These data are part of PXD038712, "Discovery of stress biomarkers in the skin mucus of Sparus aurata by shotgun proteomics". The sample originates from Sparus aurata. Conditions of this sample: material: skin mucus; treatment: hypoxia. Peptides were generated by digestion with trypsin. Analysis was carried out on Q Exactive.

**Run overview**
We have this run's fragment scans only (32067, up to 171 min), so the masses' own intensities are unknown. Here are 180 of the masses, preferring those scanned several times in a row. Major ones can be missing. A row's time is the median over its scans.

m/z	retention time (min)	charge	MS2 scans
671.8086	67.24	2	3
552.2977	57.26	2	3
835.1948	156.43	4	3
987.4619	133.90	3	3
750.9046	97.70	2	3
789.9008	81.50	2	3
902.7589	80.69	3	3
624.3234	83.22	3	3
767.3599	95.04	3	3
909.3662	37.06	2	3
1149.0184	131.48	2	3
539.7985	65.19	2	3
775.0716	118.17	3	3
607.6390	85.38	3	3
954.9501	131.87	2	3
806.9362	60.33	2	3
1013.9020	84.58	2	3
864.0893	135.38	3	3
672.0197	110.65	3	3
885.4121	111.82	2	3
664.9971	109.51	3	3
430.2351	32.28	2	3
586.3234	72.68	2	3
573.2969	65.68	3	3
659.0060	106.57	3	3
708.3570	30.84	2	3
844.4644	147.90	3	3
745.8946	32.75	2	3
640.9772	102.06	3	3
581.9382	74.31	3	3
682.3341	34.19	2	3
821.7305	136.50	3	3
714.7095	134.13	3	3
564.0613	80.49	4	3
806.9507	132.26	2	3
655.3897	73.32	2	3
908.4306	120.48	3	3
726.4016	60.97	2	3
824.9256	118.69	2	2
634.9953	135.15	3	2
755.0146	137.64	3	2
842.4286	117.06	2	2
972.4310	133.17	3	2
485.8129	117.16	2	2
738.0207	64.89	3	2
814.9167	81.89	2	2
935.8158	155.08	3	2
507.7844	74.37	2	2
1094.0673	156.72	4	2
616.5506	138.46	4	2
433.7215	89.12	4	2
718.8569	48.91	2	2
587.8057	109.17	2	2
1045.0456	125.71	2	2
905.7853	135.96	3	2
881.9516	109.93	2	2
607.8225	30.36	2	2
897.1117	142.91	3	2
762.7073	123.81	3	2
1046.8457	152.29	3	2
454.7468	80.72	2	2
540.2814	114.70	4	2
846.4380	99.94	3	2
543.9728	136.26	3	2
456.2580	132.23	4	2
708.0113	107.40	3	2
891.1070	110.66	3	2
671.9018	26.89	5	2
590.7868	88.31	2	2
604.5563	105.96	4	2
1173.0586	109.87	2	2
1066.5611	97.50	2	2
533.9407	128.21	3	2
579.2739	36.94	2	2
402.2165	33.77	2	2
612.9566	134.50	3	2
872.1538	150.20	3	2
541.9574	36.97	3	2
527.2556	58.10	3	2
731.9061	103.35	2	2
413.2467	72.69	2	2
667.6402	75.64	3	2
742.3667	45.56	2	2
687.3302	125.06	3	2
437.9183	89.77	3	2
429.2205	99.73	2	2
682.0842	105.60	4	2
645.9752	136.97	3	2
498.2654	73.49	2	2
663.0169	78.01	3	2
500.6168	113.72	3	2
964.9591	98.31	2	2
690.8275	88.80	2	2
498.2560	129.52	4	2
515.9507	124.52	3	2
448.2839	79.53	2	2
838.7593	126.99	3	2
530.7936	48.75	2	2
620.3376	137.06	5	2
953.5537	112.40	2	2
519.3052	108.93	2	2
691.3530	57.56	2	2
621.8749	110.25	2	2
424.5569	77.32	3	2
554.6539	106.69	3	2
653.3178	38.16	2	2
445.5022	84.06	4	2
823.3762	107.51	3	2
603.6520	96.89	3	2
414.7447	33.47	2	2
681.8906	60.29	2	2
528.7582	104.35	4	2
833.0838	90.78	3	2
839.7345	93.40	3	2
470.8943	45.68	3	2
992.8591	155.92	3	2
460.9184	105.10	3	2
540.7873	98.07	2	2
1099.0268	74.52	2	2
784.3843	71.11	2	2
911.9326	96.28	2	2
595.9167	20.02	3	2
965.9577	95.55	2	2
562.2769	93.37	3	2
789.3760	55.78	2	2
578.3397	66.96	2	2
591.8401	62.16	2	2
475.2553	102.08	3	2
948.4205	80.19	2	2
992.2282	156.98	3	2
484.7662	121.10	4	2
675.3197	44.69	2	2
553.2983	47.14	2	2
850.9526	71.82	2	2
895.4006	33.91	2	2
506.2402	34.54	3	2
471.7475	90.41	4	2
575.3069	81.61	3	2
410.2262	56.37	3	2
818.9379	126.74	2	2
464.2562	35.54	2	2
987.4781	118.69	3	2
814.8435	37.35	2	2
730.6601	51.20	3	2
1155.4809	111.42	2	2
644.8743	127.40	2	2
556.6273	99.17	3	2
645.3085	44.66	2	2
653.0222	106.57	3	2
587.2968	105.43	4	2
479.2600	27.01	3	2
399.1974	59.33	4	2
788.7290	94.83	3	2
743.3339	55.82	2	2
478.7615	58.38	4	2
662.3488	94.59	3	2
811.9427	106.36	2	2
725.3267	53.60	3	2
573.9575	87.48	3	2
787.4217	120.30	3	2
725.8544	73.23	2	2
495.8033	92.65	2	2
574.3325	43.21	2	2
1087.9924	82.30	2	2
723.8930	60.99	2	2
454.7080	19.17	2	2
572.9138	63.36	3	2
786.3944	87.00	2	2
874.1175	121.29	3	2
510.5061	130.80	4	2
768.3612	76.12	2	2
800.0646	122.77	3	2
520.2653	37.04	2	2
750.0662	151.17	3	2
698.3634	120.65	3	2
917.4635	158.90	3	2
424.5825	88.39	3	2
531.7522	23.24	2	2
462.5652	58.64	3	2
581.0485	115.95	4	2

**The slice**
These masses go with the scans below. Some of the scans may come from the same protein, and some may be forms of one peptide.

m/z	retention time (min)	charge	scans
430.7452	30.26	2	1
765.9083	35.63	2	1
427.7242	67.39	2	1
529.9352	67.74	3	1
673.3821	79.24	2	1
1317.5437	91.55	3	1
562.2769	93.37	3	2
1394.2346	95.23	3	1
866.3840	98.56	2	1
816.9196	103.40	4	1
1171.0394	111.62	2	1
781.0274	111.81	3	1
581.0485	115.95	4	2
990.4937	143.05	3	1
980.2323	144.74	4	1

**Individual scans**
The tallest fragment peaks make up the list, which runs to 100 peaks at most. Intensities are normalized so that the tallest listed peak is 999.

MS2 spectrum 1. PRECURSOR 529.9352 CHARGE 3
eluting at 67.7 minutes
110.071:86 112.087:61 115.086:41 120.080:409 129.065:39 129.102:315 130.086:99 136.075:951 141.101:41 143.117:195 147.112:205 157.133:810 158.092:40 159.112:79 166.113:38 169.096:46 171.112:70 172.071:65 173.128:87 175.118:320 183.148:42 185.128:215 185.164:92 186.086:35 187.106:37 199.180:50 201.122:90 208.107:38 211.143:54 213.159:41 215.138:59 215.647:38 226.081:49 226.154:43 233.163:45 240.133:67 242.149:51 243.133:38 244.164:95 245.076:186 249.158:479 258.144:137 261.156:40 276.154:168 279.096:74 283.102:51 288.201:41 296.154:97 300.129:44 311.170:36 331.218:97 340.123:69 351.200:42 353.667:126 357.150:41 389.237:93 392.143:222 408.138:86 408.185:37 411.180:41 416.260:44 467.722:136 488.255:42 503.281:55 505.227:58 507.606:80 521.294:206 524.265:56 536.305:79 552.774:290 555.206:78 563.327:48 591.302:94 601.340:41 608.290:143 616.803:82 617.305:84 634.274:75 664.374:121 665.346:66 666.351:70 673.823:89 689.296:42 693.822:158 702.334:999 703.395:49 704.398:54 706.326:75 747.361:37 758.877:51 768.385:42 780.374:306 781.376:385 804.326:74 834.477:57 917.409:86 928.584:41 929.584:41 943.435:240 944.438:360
Proposed sequence: ALGNQGIIDDMERR
Posterior probability: 99%
Could also be: none
Labelled peaks: 702.334 (y(12)²⁺), 157.133 (a(2)), 175.118 (y(1)), 552.774 (y(9)²⁺), 185.128 (b(2)), 693.822 (y(12)-NH3²⁺), 608.290 (y(10)-NH3²⁺), 467.722 (y(7)²⁺), 353.667 (y(5)²⁺), 331.218 (y(2)), 296.154 (y(4)²⁺), 591.302 (y(4)), 673.823 (y(11)²⁺), 917.409 (y(7)-NH3), 617.305 (y(10)²⁺+i), 616.803 (y(10)²⁺), 706.326 (y(5)), 804.326 (y(6)-NH3), 112.087 (R-NH3 immonium), 524.265 (y(8)²⁺), 242.149 (b(3)), 758.877 (y(13)²⁺), 300.129 (int(GNQ)), 689.296 (y(5)-NH3), 357.150 (int(GNQG)), 411.180 (y(6)²⁺), 158.092 (y(1)-NH3), 166.113 (y(2)²⁺)

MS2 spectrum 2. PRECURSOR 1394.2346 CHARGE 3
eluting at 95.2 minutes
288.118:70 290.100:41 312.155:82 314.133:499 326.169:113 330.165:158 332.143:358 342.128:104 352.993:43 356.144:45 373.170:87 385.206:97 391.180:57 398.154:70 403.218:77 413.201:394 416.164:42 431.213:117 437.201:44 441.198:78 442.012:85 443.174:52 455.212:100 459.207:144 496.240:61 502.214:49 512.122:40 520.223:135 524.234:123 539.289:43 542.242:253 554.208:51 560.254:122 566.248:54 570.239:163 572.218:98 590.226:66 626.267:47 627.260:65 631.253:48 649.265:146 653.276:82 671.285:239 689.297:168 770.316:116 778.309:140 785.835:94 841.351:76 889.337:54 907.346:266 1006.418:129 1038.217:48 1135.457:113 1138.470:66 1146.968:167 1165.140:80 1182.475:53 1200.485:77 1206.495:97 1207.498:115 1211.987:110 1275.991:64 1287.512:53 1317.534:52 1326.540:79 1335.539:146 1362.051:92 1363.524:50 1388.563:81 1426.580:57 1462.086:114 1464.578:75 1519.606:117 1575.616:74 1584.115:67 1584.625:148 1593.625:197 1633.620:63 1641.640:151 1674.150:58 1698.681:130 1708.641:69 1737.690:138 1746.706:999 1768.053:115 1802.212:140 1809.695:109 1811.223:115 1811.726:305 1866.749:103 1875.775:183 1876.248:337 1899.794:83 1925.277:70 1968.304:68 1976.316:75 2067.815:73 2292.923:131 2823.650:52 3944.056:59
Proposed sequence: TETVEEPIDEDAEATEEPEKETDEEEAEVEEEEEDK
Posterior probability: 90%
Could also be: none
Labelled peaks: 1746.706 (y(30)²⁺), 314.133 (b(3)-H2O), 413.201 (b(4)-H2O), 332.143 (b(3)), 1811.726 (y(31)²⁺+i), 907.346 (y(7)), 542.242 (b(5)-H2O), 671.285 (b(6)-H2O), 1593.625 (y(13)), 689.297 (b(6)), 1146.968 (y(19)²⁺), 570.239 (int(PIDED)), 330.165 (int(ETV)), 1641.640 (y(28)²⁺), 1584.625 (y(27)²⁺+i), 649.265 (y(5)), 1335.539 (y(11)), 459.207 (int(ETVE)), 1802.212 (y(31)-H2O²⁺), 778.309 (y(6)), 1737.690 (y(30)-H2O²⁺), 520.223 (y(4)), 2292.923 (y(19)), 1006.418 (y(8)), 560.254 (b(5)), 431.213 (b(4)), 1519.606 (y(26)²⁺), 1207.498 (y(10)+i), 1811.223 (y(31)²⁺), 1462.086 (y(25)²⁺), 326.169 (int(PID)), 1135.457 (y(9)), 1809.695 (y(15)), 1866.749 (y(32)-H2O²⁺), 455.212 (int(VEEP)), 1206.495 (y(10)), 1362.051 (y(23)²⁺), 373.170 (y(3)-H2O), 312.155 (int(ETV-H2O)), 1388.563 (precursor-NH3³⁺), 1326.540 (y(22)²⁺), 403.218 (a(4)), 1464.578 (y(12)), 1575.616 (y(13)-H2O), 1925.277 (y(33)²⁺), 1708.641 (y(14)), 1584.115 (y(27)²⁺), 391.180 (y(3)), 1426.580 (y(24)²⁺), 889.337 (y(7)-H2O), 1317.534 (y(11)-H2O), 502.214 (y(4)-H2O), 631.253 (y(5)-H2O), 356.144 (int(EEP))

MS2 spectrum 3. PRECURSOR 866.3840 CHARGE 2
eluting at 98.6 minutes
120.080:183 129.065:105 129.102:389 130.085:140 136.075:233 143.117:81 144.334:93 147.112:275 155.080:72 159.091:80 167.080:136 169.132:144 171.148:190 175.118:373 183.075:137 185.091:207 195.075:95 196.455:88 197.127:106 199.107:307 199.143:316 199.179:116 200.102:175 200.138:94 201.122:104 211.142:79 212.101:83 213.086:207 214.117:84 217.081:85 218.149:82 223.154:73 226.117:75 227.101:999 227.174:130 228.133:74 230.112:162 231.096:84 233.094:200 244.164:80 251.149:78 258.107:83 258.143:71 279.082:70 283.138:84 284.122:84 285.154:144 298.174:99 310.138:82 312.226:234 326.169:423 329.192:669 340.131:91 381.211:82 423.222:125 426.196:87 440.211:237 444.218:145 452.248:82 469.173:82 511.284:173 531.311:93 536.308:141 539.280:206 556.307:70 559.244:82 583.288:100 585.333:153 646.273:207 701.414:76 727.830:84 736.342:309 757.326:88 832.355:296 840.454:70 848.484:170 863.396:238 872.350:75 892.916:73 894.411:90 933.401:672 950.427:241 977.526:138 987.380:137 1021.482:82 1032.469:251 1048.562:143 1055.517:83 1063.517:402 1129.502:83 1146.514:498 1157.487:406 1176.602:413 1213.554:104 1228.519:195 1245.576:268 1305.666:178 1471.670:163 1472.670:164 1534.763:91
Proposed sequence: EMPEVNVTWSDDGPR
Posterior probability: 99%
Could also be: none
Labelled peaks: 933.401 (y(8)), 329.192 (y(3)), 1146.514 (y(10)), 326.169 (int(PEV)), 175.118 (y(1)), 736.342 (y(13)²⁺), 832.355 (y(7)), 1245.576 (y(11)), 1032.469 (y(9)), 440.211 (int(PEVN)), 646.273 (y(6)), 539.280 (int(PEVNV)), 233.094 (a(2)), 1472.670 (y(13)+i), 1471.670 (y(13)), 444.218 (y(4)), 340.131 (b(3)-H2O), 727.830 (y(13)-NH3²⁺), 469.173 (b(4)-H2O), 559.244 (y(5)), 159.091 (W immonium)

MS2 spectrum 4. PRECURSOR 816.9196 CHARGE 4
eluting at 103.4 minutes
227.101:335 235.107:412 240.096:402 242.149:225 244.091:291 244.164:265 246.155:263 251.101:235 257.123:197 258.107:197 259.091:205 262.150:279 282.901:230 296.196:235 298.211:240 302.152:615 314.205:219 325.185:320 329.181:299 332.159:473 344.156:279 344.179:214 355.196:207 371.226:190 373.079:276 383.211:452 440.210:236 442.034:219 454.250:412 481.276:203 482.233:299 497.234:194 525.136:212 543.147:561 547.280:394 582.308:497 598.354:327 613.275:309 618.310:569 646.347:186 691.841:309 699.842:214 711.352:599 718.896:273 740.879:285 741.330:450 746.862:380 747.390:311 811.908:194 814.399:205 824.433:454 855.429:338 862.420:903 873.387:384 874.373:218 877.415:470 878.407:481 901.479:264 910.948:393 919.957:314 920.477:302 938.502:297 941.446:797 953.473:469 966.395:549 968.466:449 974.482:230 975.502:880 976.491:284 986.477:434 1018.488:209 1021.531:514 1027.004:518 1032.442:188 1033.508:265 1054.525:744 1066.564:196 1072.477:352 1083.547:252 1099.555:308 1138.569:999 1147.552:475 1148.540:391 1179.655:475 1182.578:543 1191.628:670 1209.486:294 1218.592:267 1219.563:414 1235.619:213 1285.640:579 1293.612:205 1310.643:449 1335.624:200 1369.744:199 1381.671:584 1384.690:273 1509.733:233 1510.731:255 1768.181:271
Proposed sequence: TLEEQQGSLLLSQQSLQAQQTELEQAHAR
Posterior probability: 99%
Could also be: none
Labelled peaks: 1054.525 (y(9)), 711.352 (y(6)), 1381.671 (y(12)), 1182.578 (y(10)), 1027.004 (y(18)²⁺), 582.308 (y(5)), 953.473 (y(8)), 824.433 (y(7)), 383.211 (y(3)), 968.466 (b(9)-H2O), 1310.643 (y(11)), 986.477 (b(9)), 454.250 (y(4)), 910.948 (y(16)-NH3²⁺), 873.387 (b(8)), 746.862 (y(13)-NH3²⁺), 855.429 (y(15)²⁺), 1099.555 (b(10)), 329.181 (int(LSQ)), 344.156 (int(SQQ)), 246.155 (y(2)), 1510.731 (y(13)+i), 1083.547 (y(19)²⁺), 296.196 (int(SLL-H2O)), 1509.733 (y(13)), 974.482 (y(26)³⁺), 314.205 (int(SLL)), 344.179 (b(3)), 1018.488 (y(18)-NH3²⁺), 1293.612 (y(11)-NH3), 811.908 (y(14)²⁺), 371.226 (int(GSLL))

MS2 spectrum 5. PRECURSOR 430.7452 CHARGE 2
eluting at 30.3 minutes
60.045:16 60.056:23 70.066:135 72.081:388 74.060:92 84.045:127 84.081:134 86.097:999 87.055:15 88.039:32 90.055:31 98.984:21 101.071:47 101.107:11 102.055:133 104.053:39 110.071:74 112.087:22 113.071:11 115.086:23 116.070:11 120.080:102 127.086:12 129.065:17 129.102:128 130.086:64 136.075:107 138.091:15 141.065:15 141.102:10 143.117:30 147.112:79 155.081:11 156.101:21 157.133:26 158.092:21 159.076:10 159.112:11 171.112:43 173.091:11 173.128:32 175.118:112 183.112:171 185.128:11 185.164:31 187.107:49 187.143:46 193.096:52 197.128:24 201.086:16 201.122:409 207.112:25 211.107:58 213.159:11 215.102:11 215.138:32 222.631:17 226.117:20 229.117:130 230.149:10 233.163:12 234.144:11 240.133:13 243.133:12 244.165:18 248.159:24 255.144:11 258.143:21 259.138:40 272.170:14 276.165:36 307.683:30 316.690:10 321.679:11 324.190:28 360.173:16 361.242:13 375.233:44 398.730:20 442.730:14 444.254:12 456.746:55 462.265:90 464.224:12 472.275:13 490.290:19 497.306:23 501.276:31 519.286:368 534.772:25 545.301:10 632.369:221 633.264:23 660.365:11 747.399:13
Proposed sequence: EVLGSVTR
Posterior probability: 98%
Could also be: none
Labelled peaks: 86.097 (L/I immonium), 201.122 (a(2)), 72.081 (V immonium), 519.286 (y(5)), 632.369 (y(6)), 102.055 (a(1)), 229.117 (b(2)), 84.045 (E-H2O immonium), 175.118 (y(1)), 74.060 (T immonium), 462.265 (y(4)), 211.107 (b(2)-H2O), 187.107 (int(SV)), 375.233 (y(3)), 171.112 (int(LG)), 259.138 (y(2)-NH3), 276.165 (y(2)), 185.164 (int(VL-CO)), 501.276 (y(5)-H2O), 143.117 (int(LG-CO)), 307.683 (y(6)-H2O²⁺), 324.190 (b(3)-H2O), 112.087 (R-NH3 immonium), 258.143 (int(LGS)), 158.092 (y(1)-NH3), 222.631 (y(4)-H2O²⁺), 60.045 (S immonium), 240.133 (int(LGS-H2O)), 444.254 (y(4)-H2O), 213.159 (int(VL)), 159.112 (int(SV-CO)), 316.690 (y(6)²⁺)

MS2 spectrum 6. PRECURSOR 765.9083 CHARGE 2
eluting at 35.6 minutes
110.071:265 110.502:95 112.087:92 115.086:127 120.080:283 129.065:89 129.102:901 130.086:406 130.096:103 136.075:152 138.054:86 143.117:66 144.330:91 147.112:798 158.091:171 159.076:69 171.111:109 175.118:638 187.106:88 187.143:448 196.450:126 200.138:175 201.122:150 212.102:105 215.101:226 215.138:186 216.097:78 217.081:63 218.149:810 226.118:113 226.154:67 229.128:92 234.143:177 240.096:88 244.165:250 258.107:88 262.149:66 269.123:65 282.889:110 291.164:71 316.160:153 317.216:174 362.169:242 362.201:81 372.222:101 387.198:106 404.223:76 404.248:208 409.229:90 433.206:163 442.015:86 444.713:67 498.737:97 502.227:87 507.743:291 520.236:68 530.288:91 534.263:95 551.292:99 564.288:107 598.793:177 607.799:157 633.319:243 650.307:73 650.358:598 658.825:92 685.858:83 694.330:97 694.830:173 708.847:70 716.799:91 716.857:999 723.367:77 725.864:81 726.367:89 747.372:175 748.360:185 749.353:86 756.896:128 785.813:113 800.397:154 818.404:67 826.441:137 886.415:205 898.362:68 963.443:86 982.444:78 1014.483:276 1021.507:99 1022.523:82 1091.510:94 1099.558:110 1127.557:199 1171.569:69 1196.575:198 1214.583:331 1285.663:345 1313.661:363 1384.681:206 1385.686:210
Proposed sequence: TLQEREEQLSVAK
Posterior probability: 99%
Could also be: none
Labelled peaks: 129.102 (y(1)-H2O), 218.149 (y(2)), 147.112 (y(1)), 187.143 (a(2)), 130.086 (y(1)-NH3), 1313.661 (b(11)), 1285.663 (a(11)), 1214.583 (b(10)), 507.743 (b(8)²⁺), 1014.483 (b(8)), 1385.686 (b(12)+i), 404.248 (y(4)), 1384.681 (b(12)), 886.415 (b(7)), 1127.557 (b(9)), 1196.575 (b(10)-H2O), 215.138 (b(2)), 598.793 (b(10)-H2O²⁺), 200.138 (y(2)-H2O), 317.216 (y(3)), 607.799 (b(10)²⁺), 201.122 (y(2)-NH3), 756.896 (precursor-H2O²⁺), 564.288 (b(9)²⁺), 498.737 (b(8)-H2O²⁺), 112.087 (R-NH3 immonium), 530.288 (y(9)²⁺), 1171.569 (y(10)-NH3)

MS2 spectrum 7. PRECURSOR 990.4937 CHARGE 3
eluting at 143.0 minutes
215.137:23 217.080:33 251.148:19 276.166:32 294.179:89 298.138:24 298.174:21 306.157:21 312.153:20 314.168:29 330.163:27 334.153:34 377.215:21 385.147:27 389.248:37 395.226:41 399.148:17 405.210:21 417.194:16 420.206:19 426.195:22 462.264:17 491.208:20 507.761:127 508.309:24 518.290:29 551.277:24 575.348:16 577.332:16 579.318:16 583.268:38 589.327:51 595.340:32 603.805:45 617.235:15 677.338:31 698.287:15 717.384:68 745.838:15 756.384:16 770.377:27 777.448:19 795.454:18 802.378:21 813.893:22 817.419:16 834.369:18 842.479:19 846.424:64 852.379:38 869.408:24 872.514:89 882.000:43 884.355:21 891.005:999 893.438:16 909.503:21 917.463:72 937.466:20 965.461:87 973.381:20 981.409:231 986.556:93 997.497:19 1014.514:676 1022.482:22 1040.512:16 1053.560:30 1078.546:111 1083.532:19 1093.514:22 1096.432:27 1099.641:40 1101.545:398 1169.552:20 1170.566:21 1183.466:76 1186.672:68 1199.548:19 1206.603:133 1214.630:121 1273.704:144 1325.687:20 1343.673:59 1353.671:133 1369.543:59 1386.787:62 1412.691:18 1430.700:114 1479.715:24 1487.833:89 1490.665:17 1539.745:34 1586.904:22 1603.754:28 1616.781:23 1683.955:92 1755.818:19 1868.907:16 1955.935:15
Proposed sequence: LAEADQSHLLQFWSELSPAEQAELTR
Posterior probability: 99%
Could also be: none
Labelled peaks: 1014.514 (y(9)), 1101.545 (y(10)), 1353.671 (b(12)), 1206.603 (b(11)), 507.761 (y(9)²⁺), 1214.630 (y(11)), 1430.700 (y(13)), 1078.546 (b(10)), 965.461 (b(9)), 917.463 (y(8)), 717.384 (y(6)), 846.424 (y(7)), 1343.673 (y(12)), 589.327 (y(5)), 603.805 (b(11)²⁺), 852.379 (b(8)), 389.248 (y(3)), 1539.745 (b(13)), 334.153 (int(FW)), 217.080 (int(SE)), 276.166 (y(2)), 677.338 (b(12)²⁺), 518.290 (y(4)), 314.168 (b(3)), 770.377 (b(13)²⁺), 330.163 (int(SEL)), 298.138 (int(PAE)), 551.277 (y(10)²⁺), 869.408 (b(15)-H2O²⁺), 1616.781 (y(14)), 215.137 (int(LT)), 813.893 (b(14)²⁺), 426.195 (int(PAEQ)), 306.157 (int(FW-CO)), 298.174 (int(LSP)), 312.153 (int(SEL-H2O)), 937.466 (a(9)), 251.148 (int(HL)), 1083.532 (y(10)-H2O), 1755.818 (b(15)), 997.497 (y(9)-NH3), 1412.691 (y(13)-H2O), 834.369 (b(8)-H2O), 417.194 (int(SELS)), 1868.907 (b(16)), 1955.935 (b(17))
Looks chimeric with: FKEPPAFGPMC[+57.0215]DLLWSDPGEDYGSEK, charge 3, m/z 991.44; its peaks: 405.210 (b(3)), 420.206 (y(4)), 583.268 (y(5)), 817.419 (b(7)), 884.355 (y(8)), 981.409 (y(9)), 1096.432 (y(10)), 1183.466 (y(11)), 1369.543 (y(12)), 1490.665 (b(13)), 1603.754 (b(14))

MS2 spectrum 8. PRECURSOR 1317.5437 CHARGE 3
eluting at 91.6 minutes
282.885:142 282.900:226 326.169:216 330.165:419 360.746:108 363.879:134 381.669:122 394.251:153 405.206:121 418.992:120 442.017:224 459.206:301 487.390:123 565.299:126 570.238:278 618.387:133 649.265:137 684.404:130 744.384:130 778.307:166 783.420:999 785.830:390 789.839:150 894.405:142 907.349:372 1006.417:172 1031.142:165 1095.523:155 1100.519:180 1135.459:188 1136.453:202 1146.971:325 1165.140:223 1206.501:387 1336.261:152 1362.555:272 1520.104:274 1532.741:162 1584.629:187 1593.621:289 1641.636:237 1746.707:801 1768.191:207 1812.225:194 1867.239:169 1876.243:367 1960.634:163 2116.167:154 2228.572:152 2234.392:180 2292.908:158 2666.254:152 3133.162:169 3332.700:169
Against scan 2, this peptide measures about 230.07 Da lighter. Recurring here: scan 2's y(8), y(9), y(10), y(13), y(19), y(19)²⁺, y(28)²⁺ and y(30)²⁺.
Proposed sequence: TVEEPIDEDAEATEEPEKETDEEEAEVEEEEEDK
Posterior probability: 90%
Could also be: none
Labelled peaks: 1746.707 (y(30)²⁺), 330.165 (b(3)), 1206.501 (y(10)), 907.349 (y(7)), 1146.971 (y(19)²⁺), 459.206 (b(4)), 1593.621 (y(13)), 570.238 (int(PIDED)), 1641.636 (y(28)²⁺), 326.169 (int(PID)), 1136.453 (y(9)+i), 1135.459 (y(9)), 1006.417 (y(8)), 1867.239 (y(32)-NH3²⁺), 778.307 (y(6)), 2292.908 (y(19)), 649.265 (y(5))

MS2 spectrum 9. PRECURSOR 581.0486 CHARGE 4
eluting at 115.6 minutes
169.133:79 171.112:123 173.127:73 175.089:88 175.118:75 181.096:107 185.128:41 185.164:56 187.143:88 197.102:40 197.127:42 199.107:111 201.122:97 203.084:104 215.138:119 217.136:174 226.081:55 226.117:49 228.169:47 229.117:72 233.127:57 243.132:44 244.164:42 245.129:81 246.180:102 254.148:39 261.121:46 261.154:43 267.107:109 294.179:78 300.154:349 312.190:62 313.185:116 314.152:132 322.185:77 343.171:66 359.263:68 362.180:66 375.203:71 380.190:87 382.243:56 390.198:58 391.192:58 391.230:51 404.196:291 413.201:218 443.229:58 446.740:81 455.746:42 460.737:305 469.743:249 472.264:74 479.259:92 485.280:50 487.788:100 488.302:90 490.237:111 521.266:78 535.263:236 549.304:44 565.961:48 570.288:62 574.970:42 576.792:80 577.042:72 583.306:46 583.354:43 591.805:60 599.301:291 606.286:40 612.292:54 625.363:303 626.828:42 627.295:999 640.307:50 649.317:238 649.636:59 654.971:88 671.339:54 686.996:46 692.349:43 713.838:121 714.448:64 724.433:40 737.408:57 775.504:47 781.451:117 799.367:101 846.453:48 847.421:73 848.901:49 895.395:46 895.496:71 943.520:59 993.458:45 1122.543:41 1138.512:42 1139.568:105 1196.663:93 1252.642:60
Proposed sequence: GREFHPTLMIDENGVHELVK
Posterior probability: 99%
Could also be: none
Labelled peaks: 627.295 (b(5)), 460.737 (b(8)-H2O²⁺), 625.363 (y(5)), 599.301 (a(5)), 404.196 (b(7)-H2O²⁺), 469.743 (b(8)²⁺), 649.317 (b(11)²⁺), 535.263 (b(9)²⁺), 413.201 (b(7)²⁺), 217.136 (int(LM-CO)), 314.152 (b(5)²⁺), 171.112 (int(PT-CO)), 713.838 (b(12)²⁺), 215.138 (int(TL)), 781.451 (y(7)), 313.185 (y(5)²⁺), 199.107 (int(PT)), 490.237 (b(4)), 267.107 (int(HE)), 181.096 (int(PT-H2O)), 1139.568 (y(10)), 246.180 (y(2)), 799.367 (b(14)²⁺), 201.122 (int(ID-CO)), 479.259 (int(VHEL)), 488.302 (y(4)), 654.971 (b(17)³⁺), 187.143 (int(TL-CO)), 380.190 (int(HEL)), 245.129 (int(LM)), 576.792 (precursor-NH3⁴⁺), 294.179 (int(PTL-H2O)), 577.042 (precursor-NH3⁴⁺+i), 229.117 (int(ID)), 895.496 (y(8)), 359.263 (y(3)), 343.171 (b(3)), 362.180 (int(HEL-H2O)), 312.190 (int(PTL)), 570.288 (y(10)²⁺), 591.805 (b(10)²⁺), 1252.642 (y(11)), 443.229 (int(PTLM)), 671.339 (int(PTLMID)), 391.230 (y(7)²⁺), 640.307 (b(11)-H2O²⁺), 848.901 (b(15)²⁺), 228.169 (y(2)-H2O), 243.132 (int(EL)), 261.154 (y(7)³⁺), 692.349 (y(12)²⁺), 626.828 (y(11)²⁺), 197.127 (int(TL-H2O)), 1122.543 (y(10)-NH3), 724.433 (y(6)), 197.102 (b(2)-NH3)

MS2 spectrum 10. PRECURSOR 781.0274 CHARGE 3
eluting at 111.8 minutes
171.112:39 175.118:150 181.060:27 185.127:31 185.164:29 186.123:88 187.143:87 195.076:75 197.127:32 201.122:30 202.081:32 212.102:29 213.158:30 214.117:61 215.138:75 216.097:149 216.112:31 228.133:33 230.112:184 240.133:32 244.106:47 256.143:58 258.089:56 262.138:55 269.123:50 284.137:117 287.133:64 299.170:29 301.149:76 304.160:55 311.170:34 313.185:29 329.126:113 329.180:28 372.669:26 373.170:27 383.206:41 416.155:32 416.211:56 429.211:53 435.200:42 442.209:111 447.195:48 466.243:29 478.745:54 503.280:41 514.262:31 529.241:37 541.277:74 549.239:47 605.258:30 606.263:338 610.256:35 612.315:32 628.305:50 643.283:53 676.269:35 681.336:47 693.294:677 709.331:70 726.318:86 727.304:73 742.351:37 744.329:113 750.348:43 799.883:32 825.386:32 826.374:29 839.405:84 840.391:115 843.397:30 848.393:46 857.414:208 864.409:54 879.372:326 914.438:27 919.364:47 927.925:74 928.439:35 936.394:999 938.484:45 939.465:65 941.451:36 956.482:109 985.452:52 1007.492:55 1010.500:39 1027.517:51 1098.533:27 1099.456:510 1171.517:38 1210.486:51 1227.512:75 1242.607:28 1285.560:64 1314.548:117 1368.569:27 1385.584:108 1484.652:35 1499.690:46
Proposed sequence: LTNSPC[+57.0215]ALVASQYGWSGNMER
Posterior probability: 99%
Could also be: none
Labelled peaks: 936.394 (y(8)), 693.294 (y(6)), 1099.456 (y(9)), 606.263 (y(5)), 879.372 (y(7)), 857.414 (b(8)), 175.118 (y(1)), 216.097 (int(TN)), 1314.548 (y(11)), 840.391 (b(8)-NH3), 329.126 (int(PC[+57.0215]A)), 744.329 (b(7)), 442.209 (int(PC[+57.0215]AL)), 956.482 (b(9)), 1385.584 (y(12)), 187.143 (a(2)), 726.318 (b(7)-H2O), 839.405 (b(8)-H2O), 1227.512 (y(10)), 215.138 (b(2)), 541.277 (int(PC[+57.0215]ALV)), 727.304 (b(7)-NH3), 287.133 (y(2)-NH3), 416.211 (b(4)), 258.089 (int(PC[+57.0215])), 304.160 (y(2)), 1210.486 (y(10)-NH3), 1027.517 (b(10)), 244.106 (int(GW)), 919.364 (y(8)-NH3), 549.239 (y(4)), 435.200 (y(3)), 171.112 (int(VA)), 1010.500 (b(10)-NH3), 676.269 (y(6)-NH3), 1484.652 (y(13)), 311.170 (b(3)-H2O), 416.155 (int(SPC[+57.0215]A)), 202.081 (int(NS)), 197.127 (b(2)-H2O), 612.315 (int(PC[+57.0215]ALVA)), 185.127 (int(AL)), 216.112 (int(GW-CO)), 605.258 (y(10)-H2O²⁺), 213.158 (int(LV)), 185.164 (int(LV-CO)), 826.374 (y(15)-NH3²⁺), 1242.607 (b(12)), 329.180 (b(3))

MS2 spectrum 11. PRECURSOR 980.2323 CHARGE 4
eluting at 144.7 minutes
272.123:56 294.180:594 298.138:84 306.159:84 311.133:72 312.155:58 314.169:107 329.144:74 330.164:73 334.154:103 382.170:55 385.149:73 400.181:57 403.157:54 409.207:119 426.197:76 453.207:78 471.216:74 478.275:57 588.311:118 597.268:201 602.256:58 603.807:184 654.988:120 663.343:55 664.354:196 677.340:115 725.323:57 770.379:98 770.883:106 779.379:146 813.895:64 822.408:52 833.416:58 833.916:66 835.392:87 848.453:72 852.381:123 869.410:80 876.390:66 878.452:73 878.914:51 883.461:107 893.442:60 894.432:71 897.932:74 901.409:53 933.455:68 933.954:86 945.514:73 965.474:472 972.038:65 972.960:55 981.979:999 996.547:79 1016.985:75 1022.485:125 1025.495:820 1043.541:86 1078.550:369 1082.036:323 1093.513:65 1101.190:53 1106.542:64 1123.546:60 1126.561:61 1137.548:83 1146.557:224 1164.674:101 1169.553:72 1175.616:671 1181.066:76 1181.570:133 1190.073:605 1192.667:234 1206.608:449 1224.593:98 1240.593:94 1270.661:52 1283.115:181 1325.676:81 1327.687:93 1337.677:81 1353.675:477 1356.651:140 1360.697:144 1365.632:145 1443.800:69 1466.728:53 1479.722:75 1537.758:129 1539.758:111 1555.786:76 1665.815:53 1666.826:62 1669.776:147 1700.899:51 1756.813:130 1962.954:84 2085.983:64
Relative to scan 7, this peptide measures about 948.44 Da heavier. Recurring here: that scan's b(10), b(11), b(11)²⁺, b(12), b(12)²⁺, b(13), b(13)²⁺ and b(14)²⁺. Shifted by that mass: that scan's y(2) to 1224.593 (y(10) here), y(3) to 1337.677 (y(11) here), y(4) to 1466.728 (y(12) here), y(5) to 1537.758 (y(13) here), y(6) to 1665.815 (y(14) here).
Proposed sequence: LAEADQSHLLQFWSELSPAEQAELTRELQGMDFK
Posterior probability: 99%
Could also be: none
Labelled peaks: 981.979 (y(17)²⁺), 1025.495 (y(18)²⁺), 1190.073 (y(21)²⁺), 294.180 (y(2)), 1353.675 (b(12)), 965.474 (b(9)), 1206.608 (b(11)), 1078.550 (b(10)), 1082.036 (y(19)²⁺), 1146.557 (y(20)²⁺), 597.268 (y(5)), 603.807 (b(11)²⁺), 1283.115 (y(22)²⁺), 1356.651 (y(23)²⁺), 1181.570 (y(21)-NH3²⁺), 1537.758 (y(13)), 852.381 (b(8)), 654.988 (y(17)³⁺), 409.207 (y(3)), 677.340 (b(12)²⁺), 1539.758 (b(13)), 314.169 (b(3)), 770.883 (b(13)²⁺+i), 334.154 (int(FW)), 770.379 (b(13)²⁺), 1224.593 (y(10)), 933.954 (y(16)²⁺+i), 298.138 (int(PAE)), 306.159 (int(FW-CO)), 1962.954 (y(17)), 1137.548 (y(20)-H2O²⁺), 1325.676 (a(12)), 1337.677 (y(11)), 869.410 (b(15)-H2O²⁺), 426.197 (int(PAEQ)), 1181.066 (y(21)-H2O²⁺), 1016.985 (y(18)-NH3²⁺), 329.144 (int(AEQ)), 897.932 (y(15)²⁺), 330.164 (int(SEL)), 385.149 (int(WSE-H2O)), 311.133 (int(AEQ-H2O)), 933.455 (y(16)²⁺), 833.916 (y(14)²⁺+i), 813.895 (b(14)²⁺), 1666.826 (y(14)+i), 1123.546 (y(9)), 312.155 (int(SEL-H2O)), 833.416 (y(14)²⁺), 725.323 (y(6)), 400.181 (int(AEQA)), 272.123 (int(AEA)), 403.157 (int(WSE)), 1466.728 (y(12)), 1665.815 (y(14))

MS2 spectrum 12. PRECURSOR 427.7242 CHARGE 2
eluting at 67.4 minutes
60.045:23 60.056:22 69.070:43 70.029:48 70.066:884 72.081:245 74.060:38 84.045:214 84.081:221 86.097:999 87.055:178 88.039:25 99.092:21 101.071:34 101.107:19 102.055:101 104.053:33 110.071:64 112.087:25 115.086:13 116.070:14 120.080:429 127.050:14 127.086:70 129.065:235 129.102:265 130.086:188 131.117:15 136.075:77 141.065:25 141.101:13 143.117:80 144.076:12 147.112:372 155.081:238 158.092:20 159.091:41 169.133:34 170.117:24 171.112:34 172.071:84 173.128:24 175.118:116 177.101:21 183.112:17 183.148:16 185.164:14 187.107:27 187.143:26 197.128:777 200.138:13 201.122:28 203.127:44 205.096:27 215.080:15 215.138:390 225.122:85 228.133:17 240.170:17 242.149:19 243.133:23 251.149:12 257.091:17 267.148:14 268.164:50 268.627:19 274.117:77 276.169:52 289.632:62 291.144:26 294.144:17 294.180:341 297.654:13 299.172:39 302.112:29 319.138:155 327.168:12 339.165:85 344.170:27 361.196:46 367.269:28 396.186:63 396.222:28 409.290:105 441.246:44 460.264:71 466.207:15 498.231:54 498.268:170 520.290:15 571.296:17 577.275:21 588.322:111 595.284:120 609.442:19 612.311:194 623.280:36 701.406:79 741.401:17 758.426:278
Proposed sequence: EINGFFK
Posterior probability: 99%
Could also be: none
Labelled peaks: 86.097 (L/I immonium), 120.080 (F immonium), 215.138 (a(2)), 147.112 (y(1)), 294.180 (y(2)), 129.102 (y(1)-H2O), 84.081 (K-NH3 immonium), 84.045 (E-H2O immonium), 612.311 (y(5)), 130.086 (y(1)-NH3), 87.055 (N immonium), 498.268 (y(4)), 319.138 (int(NGF)), 595.284 (y(5)-NH3), 102.055 (a(1)), 225.122 (b(2)-H2O), 339.165 (b(3)-H2O), 396.186 (b(4)-H2O), 276.169 (y(2)-H2O), 441.246 (y(3)), 243.133 (b(2)), 101.107 (K immonium), 466.207 (int(NGFF))

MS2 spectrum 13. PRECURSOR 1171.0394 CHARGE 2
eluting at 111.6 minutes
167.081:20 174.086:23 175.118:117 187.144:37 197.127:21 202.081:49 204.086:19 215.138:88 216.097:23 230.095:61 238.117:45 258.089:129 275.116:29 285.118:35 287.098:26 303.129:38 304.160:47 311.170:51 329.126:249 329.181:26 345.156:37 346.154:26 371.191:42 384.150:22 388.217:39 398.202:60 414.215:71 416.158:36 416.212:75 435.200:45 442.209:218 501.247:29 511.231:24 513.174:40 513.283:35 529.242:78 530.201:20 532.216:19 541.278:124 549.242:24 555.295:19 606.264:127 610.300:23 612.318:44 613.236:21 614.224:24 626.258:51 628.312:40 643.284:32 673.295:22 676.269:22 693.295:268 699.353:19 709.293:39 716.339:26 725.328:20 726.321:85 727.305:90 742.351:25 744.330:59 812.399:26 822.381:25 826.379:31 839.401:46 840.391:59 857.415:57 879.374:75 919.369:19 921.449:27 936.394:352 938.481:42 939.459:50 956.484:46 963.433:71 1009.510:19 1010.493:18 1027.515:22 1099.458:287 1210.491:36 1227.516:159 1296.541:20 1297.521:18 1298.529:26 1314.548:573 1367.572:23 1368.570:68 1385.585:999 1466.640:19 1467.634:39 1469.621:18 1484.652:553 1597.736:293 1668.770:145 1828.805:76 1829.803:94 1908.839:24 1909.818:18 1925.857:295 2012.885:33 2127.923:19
Same neutral mass as scan 10, in a different charge state and at about the same time. Recurring here: scan 10's y(6), y(7), y(8), y(9), y(10), y(11), y(12) and y(13).
Proposed sequence: LTNSPC[+57.0215]ALVASQYGWSGNMER
Posterior probability: 99%
Could also be: none
Labelled peaks: 1385.585 (y(12)), 1314.548 (y(11)), 1484.652 (y(13)), 936.394 (y(8)), 1925.857 (y(17)), 1597.736 (y(14)), 1099.458 (y(9)), 693.295 (y(6)), 329.126 (int(PC[+57.0215]A)), 442.209 (int(PC[+57.0215]AL)), 1227.516 (y(10)), 1668.770 (y(15)), 258.089 (int(PC[+57.0215])), 606.264 (y(5)), 541.278 (int(PC[+57.0215]ALV)), 175.118 (y(1)), 1829.803 (y(16)+i), 727.305 (b(7)-NH3), 215.138 (b(2)), 726.321 (b(7)-H2O), 1828.805 (y(16)), 879.374 (y(7)), 416.212 (b(4)), 963.433 (y(17)²⁺), 1368.570 (y(12)-NH3), 230.095 (int(PC[+57.0215]-CO)), 398.202 (b(4)-H2O), 744.330 (b(7)), 840.391 (b(8)-NH3), 857.415 (b(8)), 311.170 (b(3)-H2O), 939.459 (b(9)-NH3), 202.081 (int(NS)), 304.160 (y(2)), 956.484 (b(9)), 839.401 (b(8)-H2O), 435.200 (y(3)), 612.318 (int(PC[+57.0215]ALVA)), 1467.634 (y(13)-NH3), 388.217 (a(4)), 303.129 (int(TNS)), 345.156 (int(C[+57.0215]AL)), 187.144 (a(2)), 1210.491 (y(10)-NH3), 416.158 (int(SPC[+57.0215]A)), 285.118 (int(TNS-H2O)), 2012.885 (y(18)), 826.379 (y(15)-NH3²⁺), 329.181 (b(3)), 716.339 (a(7)), 1298.529 (y(11)-NH3+i), 1908.839 (y(17)-NH3), 549.242 (y(4)), 1367.572 (y(12)-H2O), 216.097 (int(TN)), 174.086 (int(NS-CO)), 1027.515 (b(10)), 676.269 (y(6)-NH3), 673.295 (b(6)), 197.127 (b(2)-H2O), 1296.541 (y(11)-H2O), 532.216 (y(4)-NH3), 1466.640 (y(13)-H2O), 1009.510 (b(10)-H2O), 919.369 (y(8)-NH3), 1297.521 (y(11)-NH3), 1010.493 (b(10)-NH3)

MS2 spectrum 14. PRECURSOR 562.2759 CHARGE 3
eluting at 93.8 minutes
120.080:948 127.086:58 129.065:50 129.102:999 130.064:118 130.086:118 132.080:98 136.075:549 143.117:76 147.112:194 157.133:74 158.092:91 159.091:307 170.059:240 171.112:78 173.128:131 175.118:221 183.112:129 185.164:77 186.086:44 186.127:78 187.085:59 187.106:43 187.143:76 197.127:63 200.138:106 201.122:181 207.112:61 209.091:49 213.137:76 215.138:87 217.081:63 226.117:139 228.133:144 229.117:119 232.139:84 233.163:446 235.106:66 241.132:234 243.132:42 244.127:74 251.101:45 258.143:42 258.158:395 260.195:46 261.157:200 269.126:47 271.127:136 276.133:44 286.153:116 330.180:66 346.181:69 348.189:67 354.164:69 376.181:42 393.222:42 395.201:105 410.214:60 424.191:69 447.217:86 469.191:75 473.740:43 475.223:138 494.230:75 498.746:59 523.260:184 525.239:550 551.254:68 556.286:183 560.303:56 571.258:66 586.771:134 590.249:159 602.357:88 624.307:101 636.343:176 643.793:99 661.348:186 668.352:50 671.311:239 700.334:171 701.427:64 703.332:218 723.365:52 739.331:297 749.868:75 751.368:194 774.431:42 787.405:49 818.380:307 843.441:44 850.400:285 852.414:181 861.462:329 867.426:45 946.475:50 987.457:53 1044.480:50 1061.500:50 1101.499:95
Proposed sequence: WVLNAGGHFIDENGR
Posterior probability: 99%
Could also be: none
Labelled peaks: 120.080 (F immonium), 258.158 (a(2)), 159.091 (W immonium), 850.400 (y(7)), 175.118 (y(1)), 703.332 (y(6)), 700.334 (y(13)²⁺), 590.249 (y(5)), 475.223 (y(4)), 586.771 (y(11)²⁺), 286.153 (b(2)), 624.307 (b(6)-NH3), 643.793 (y(12)²⁺), 1101.499 (y(10)), 158.092 (y(1)-NH3), 232.139 (y(2)), 749.868 (y(14)²⁺), 494.230 (y(8)²⁺), 346.181 (y(3)), 551.254 (y(10)²⁺), 987.457 (y(8)), 1044.480 (y(9)), 186.086 (int(AGG)), 376.181 (int(FID))

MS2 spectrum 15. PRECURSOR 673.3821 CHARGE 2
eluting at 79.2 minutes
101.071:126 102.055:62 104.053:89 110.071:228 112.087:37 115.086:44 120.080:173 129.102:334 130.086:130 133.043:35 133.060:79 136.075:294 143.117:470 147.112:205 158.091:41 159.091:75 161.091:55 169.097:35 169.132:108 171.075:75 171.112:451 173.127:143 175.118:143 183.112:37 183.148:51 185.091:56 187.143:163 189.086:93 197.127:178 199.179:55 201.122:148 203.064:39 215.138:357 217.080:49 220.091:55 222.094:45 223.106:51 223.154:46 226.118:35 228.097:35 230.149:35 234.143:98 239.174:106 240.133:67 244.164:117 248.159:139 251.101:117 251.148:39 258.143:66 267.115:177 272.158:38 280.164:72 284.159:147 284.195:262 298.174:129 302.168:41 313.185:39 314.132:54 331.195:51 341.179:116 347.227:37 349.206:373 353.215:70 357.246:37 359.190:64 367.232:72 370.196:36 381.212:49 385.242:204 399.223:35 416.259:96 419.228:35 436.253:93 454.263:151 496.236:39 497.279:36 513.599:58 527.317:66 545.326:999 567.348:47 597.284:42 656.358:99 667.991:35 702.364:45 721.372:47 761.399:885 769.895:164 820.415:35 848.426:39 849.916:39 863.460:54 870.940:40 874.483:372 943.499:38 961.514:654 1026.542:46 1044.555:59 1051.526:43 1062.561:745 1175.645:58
Proposed sequence: GLITSISEPVTTK
Posterior probability: 99%
Could also be: none
Labelled peaks: 545.326 (y(5)), 761.399 (y(7)), 1062.561 (y(10)), 961.514 (y(9)), 143.117 (a(2)), 171.112 (b(2)), 349.206 (y(3)), 874.483 (y(8)), 215.138 (int(IT)), 129.102 (y(1)-H2O), 284.195 (b(3)), 147.112 (y(1)), 385.242 (b(4)), 197.127 (int(PV)), 187.143 (int(IT-CO)), 454.263 (b(5)-H2O), 201.122 (int(SI)), 284.159 (int(ITS-H2O)), 173.127 (int(SI-CO)), 248.159 (y(2)), 130.086 (y(1)-NH3), 298.174 (int(PVT)), 169.132 (int(PV-CO)), 656.358 (y(6)-H2O), 189.086 (int(TS)), 171.075 (int(TS-H2O)), 367.232 (b(4)-H2O), 280.164 (int(PVT-H2O)), 527.317 (y(5)-H2O), 102.055 (E immonium), 1044.555 (y(10)-H2O), 1175.645 (y(11)), 161.091 (int(TS-CO)), 314.132 (int(SEP)), 331.195 (y(3)-H2O), 217.080 (int(SE)), 567.348 (b(6)-H2O), 302.168 (int(ITS)), 943.499 (y(9)-H2O), 357.246 (a(4)), 183.112 (int(SI-H2O)), 230.149 (y(2)-H2O), 399.223 (int(PVTT))

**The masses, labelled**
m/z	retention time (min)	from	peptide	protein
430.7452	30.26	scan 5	EVLGSVTR	UAP1
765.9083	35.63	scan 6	TLQEREEQLSVAK	TRIP11
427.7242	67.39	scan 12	EINGFFK	UAP1
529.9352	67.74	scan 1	ALGNQGIIDDMERR	UAP1
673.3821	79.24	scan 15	GLITSISEPVTTK	Olfactomedin-like (A0A671WGU0)
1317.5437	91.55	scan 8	TVEEPIDEDAEATEEPEKETDEEEAEVEEEEEDK	HSP90B1
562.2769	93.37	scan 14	WVLNAGGHFIDENGR	UAP1
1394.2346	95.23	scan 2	TETVEEPIDEDAEATEEPEKETDEEEAEVEEEEEDK	HSP90B1
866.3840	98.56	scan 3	EMPEVNVTWSDDGPR	PDHX
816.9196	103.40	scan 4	TLEEQQGSLLLSQQSLQAQQTELEQAHAR	TRIP11
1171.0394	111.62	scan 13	LTNSPC[+57.0215]ALVASQYGWSGNMER	HSP90B1
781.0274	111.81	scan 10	LTNSPC[+57.0215]ALVASQYGWSGNMER	HSP90B1
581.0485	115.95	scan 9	GREFHPTLMIDENGVHELVK	UAP1
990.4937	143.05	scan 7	LAEADQSHLLQFWSELSPAEQAELTR	UAP1
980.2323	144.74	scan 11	LAEADQSHLLQFWSELSPAEQAELTRELQGMDFK	UAP1

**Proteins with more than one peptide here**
- Scans 1, 5, 7, 9, 11, 12 and 14: 7 peptides of UDP-N-acetylhexosamine pyrophosphorylase (UAP1, A0A671W0J6). These scans cover residues 12-52, 76-83, 230-243, 437-451 and 502-521 of its 524 residues.
- Scans 2, 8, 10 and 13: 3 peptides of Endoplasmin (HSP90B1, A0A671XH81). These scans cover residues 286-321 and 645-665 of its 840 residues.
- Scans 4 and 6: 2 peptides of Thyroid hormone receptor interactor 11 (TRIP11, A0A671X5V3). These scans cover residues 603-615 and 902-930 of its 1967 residues.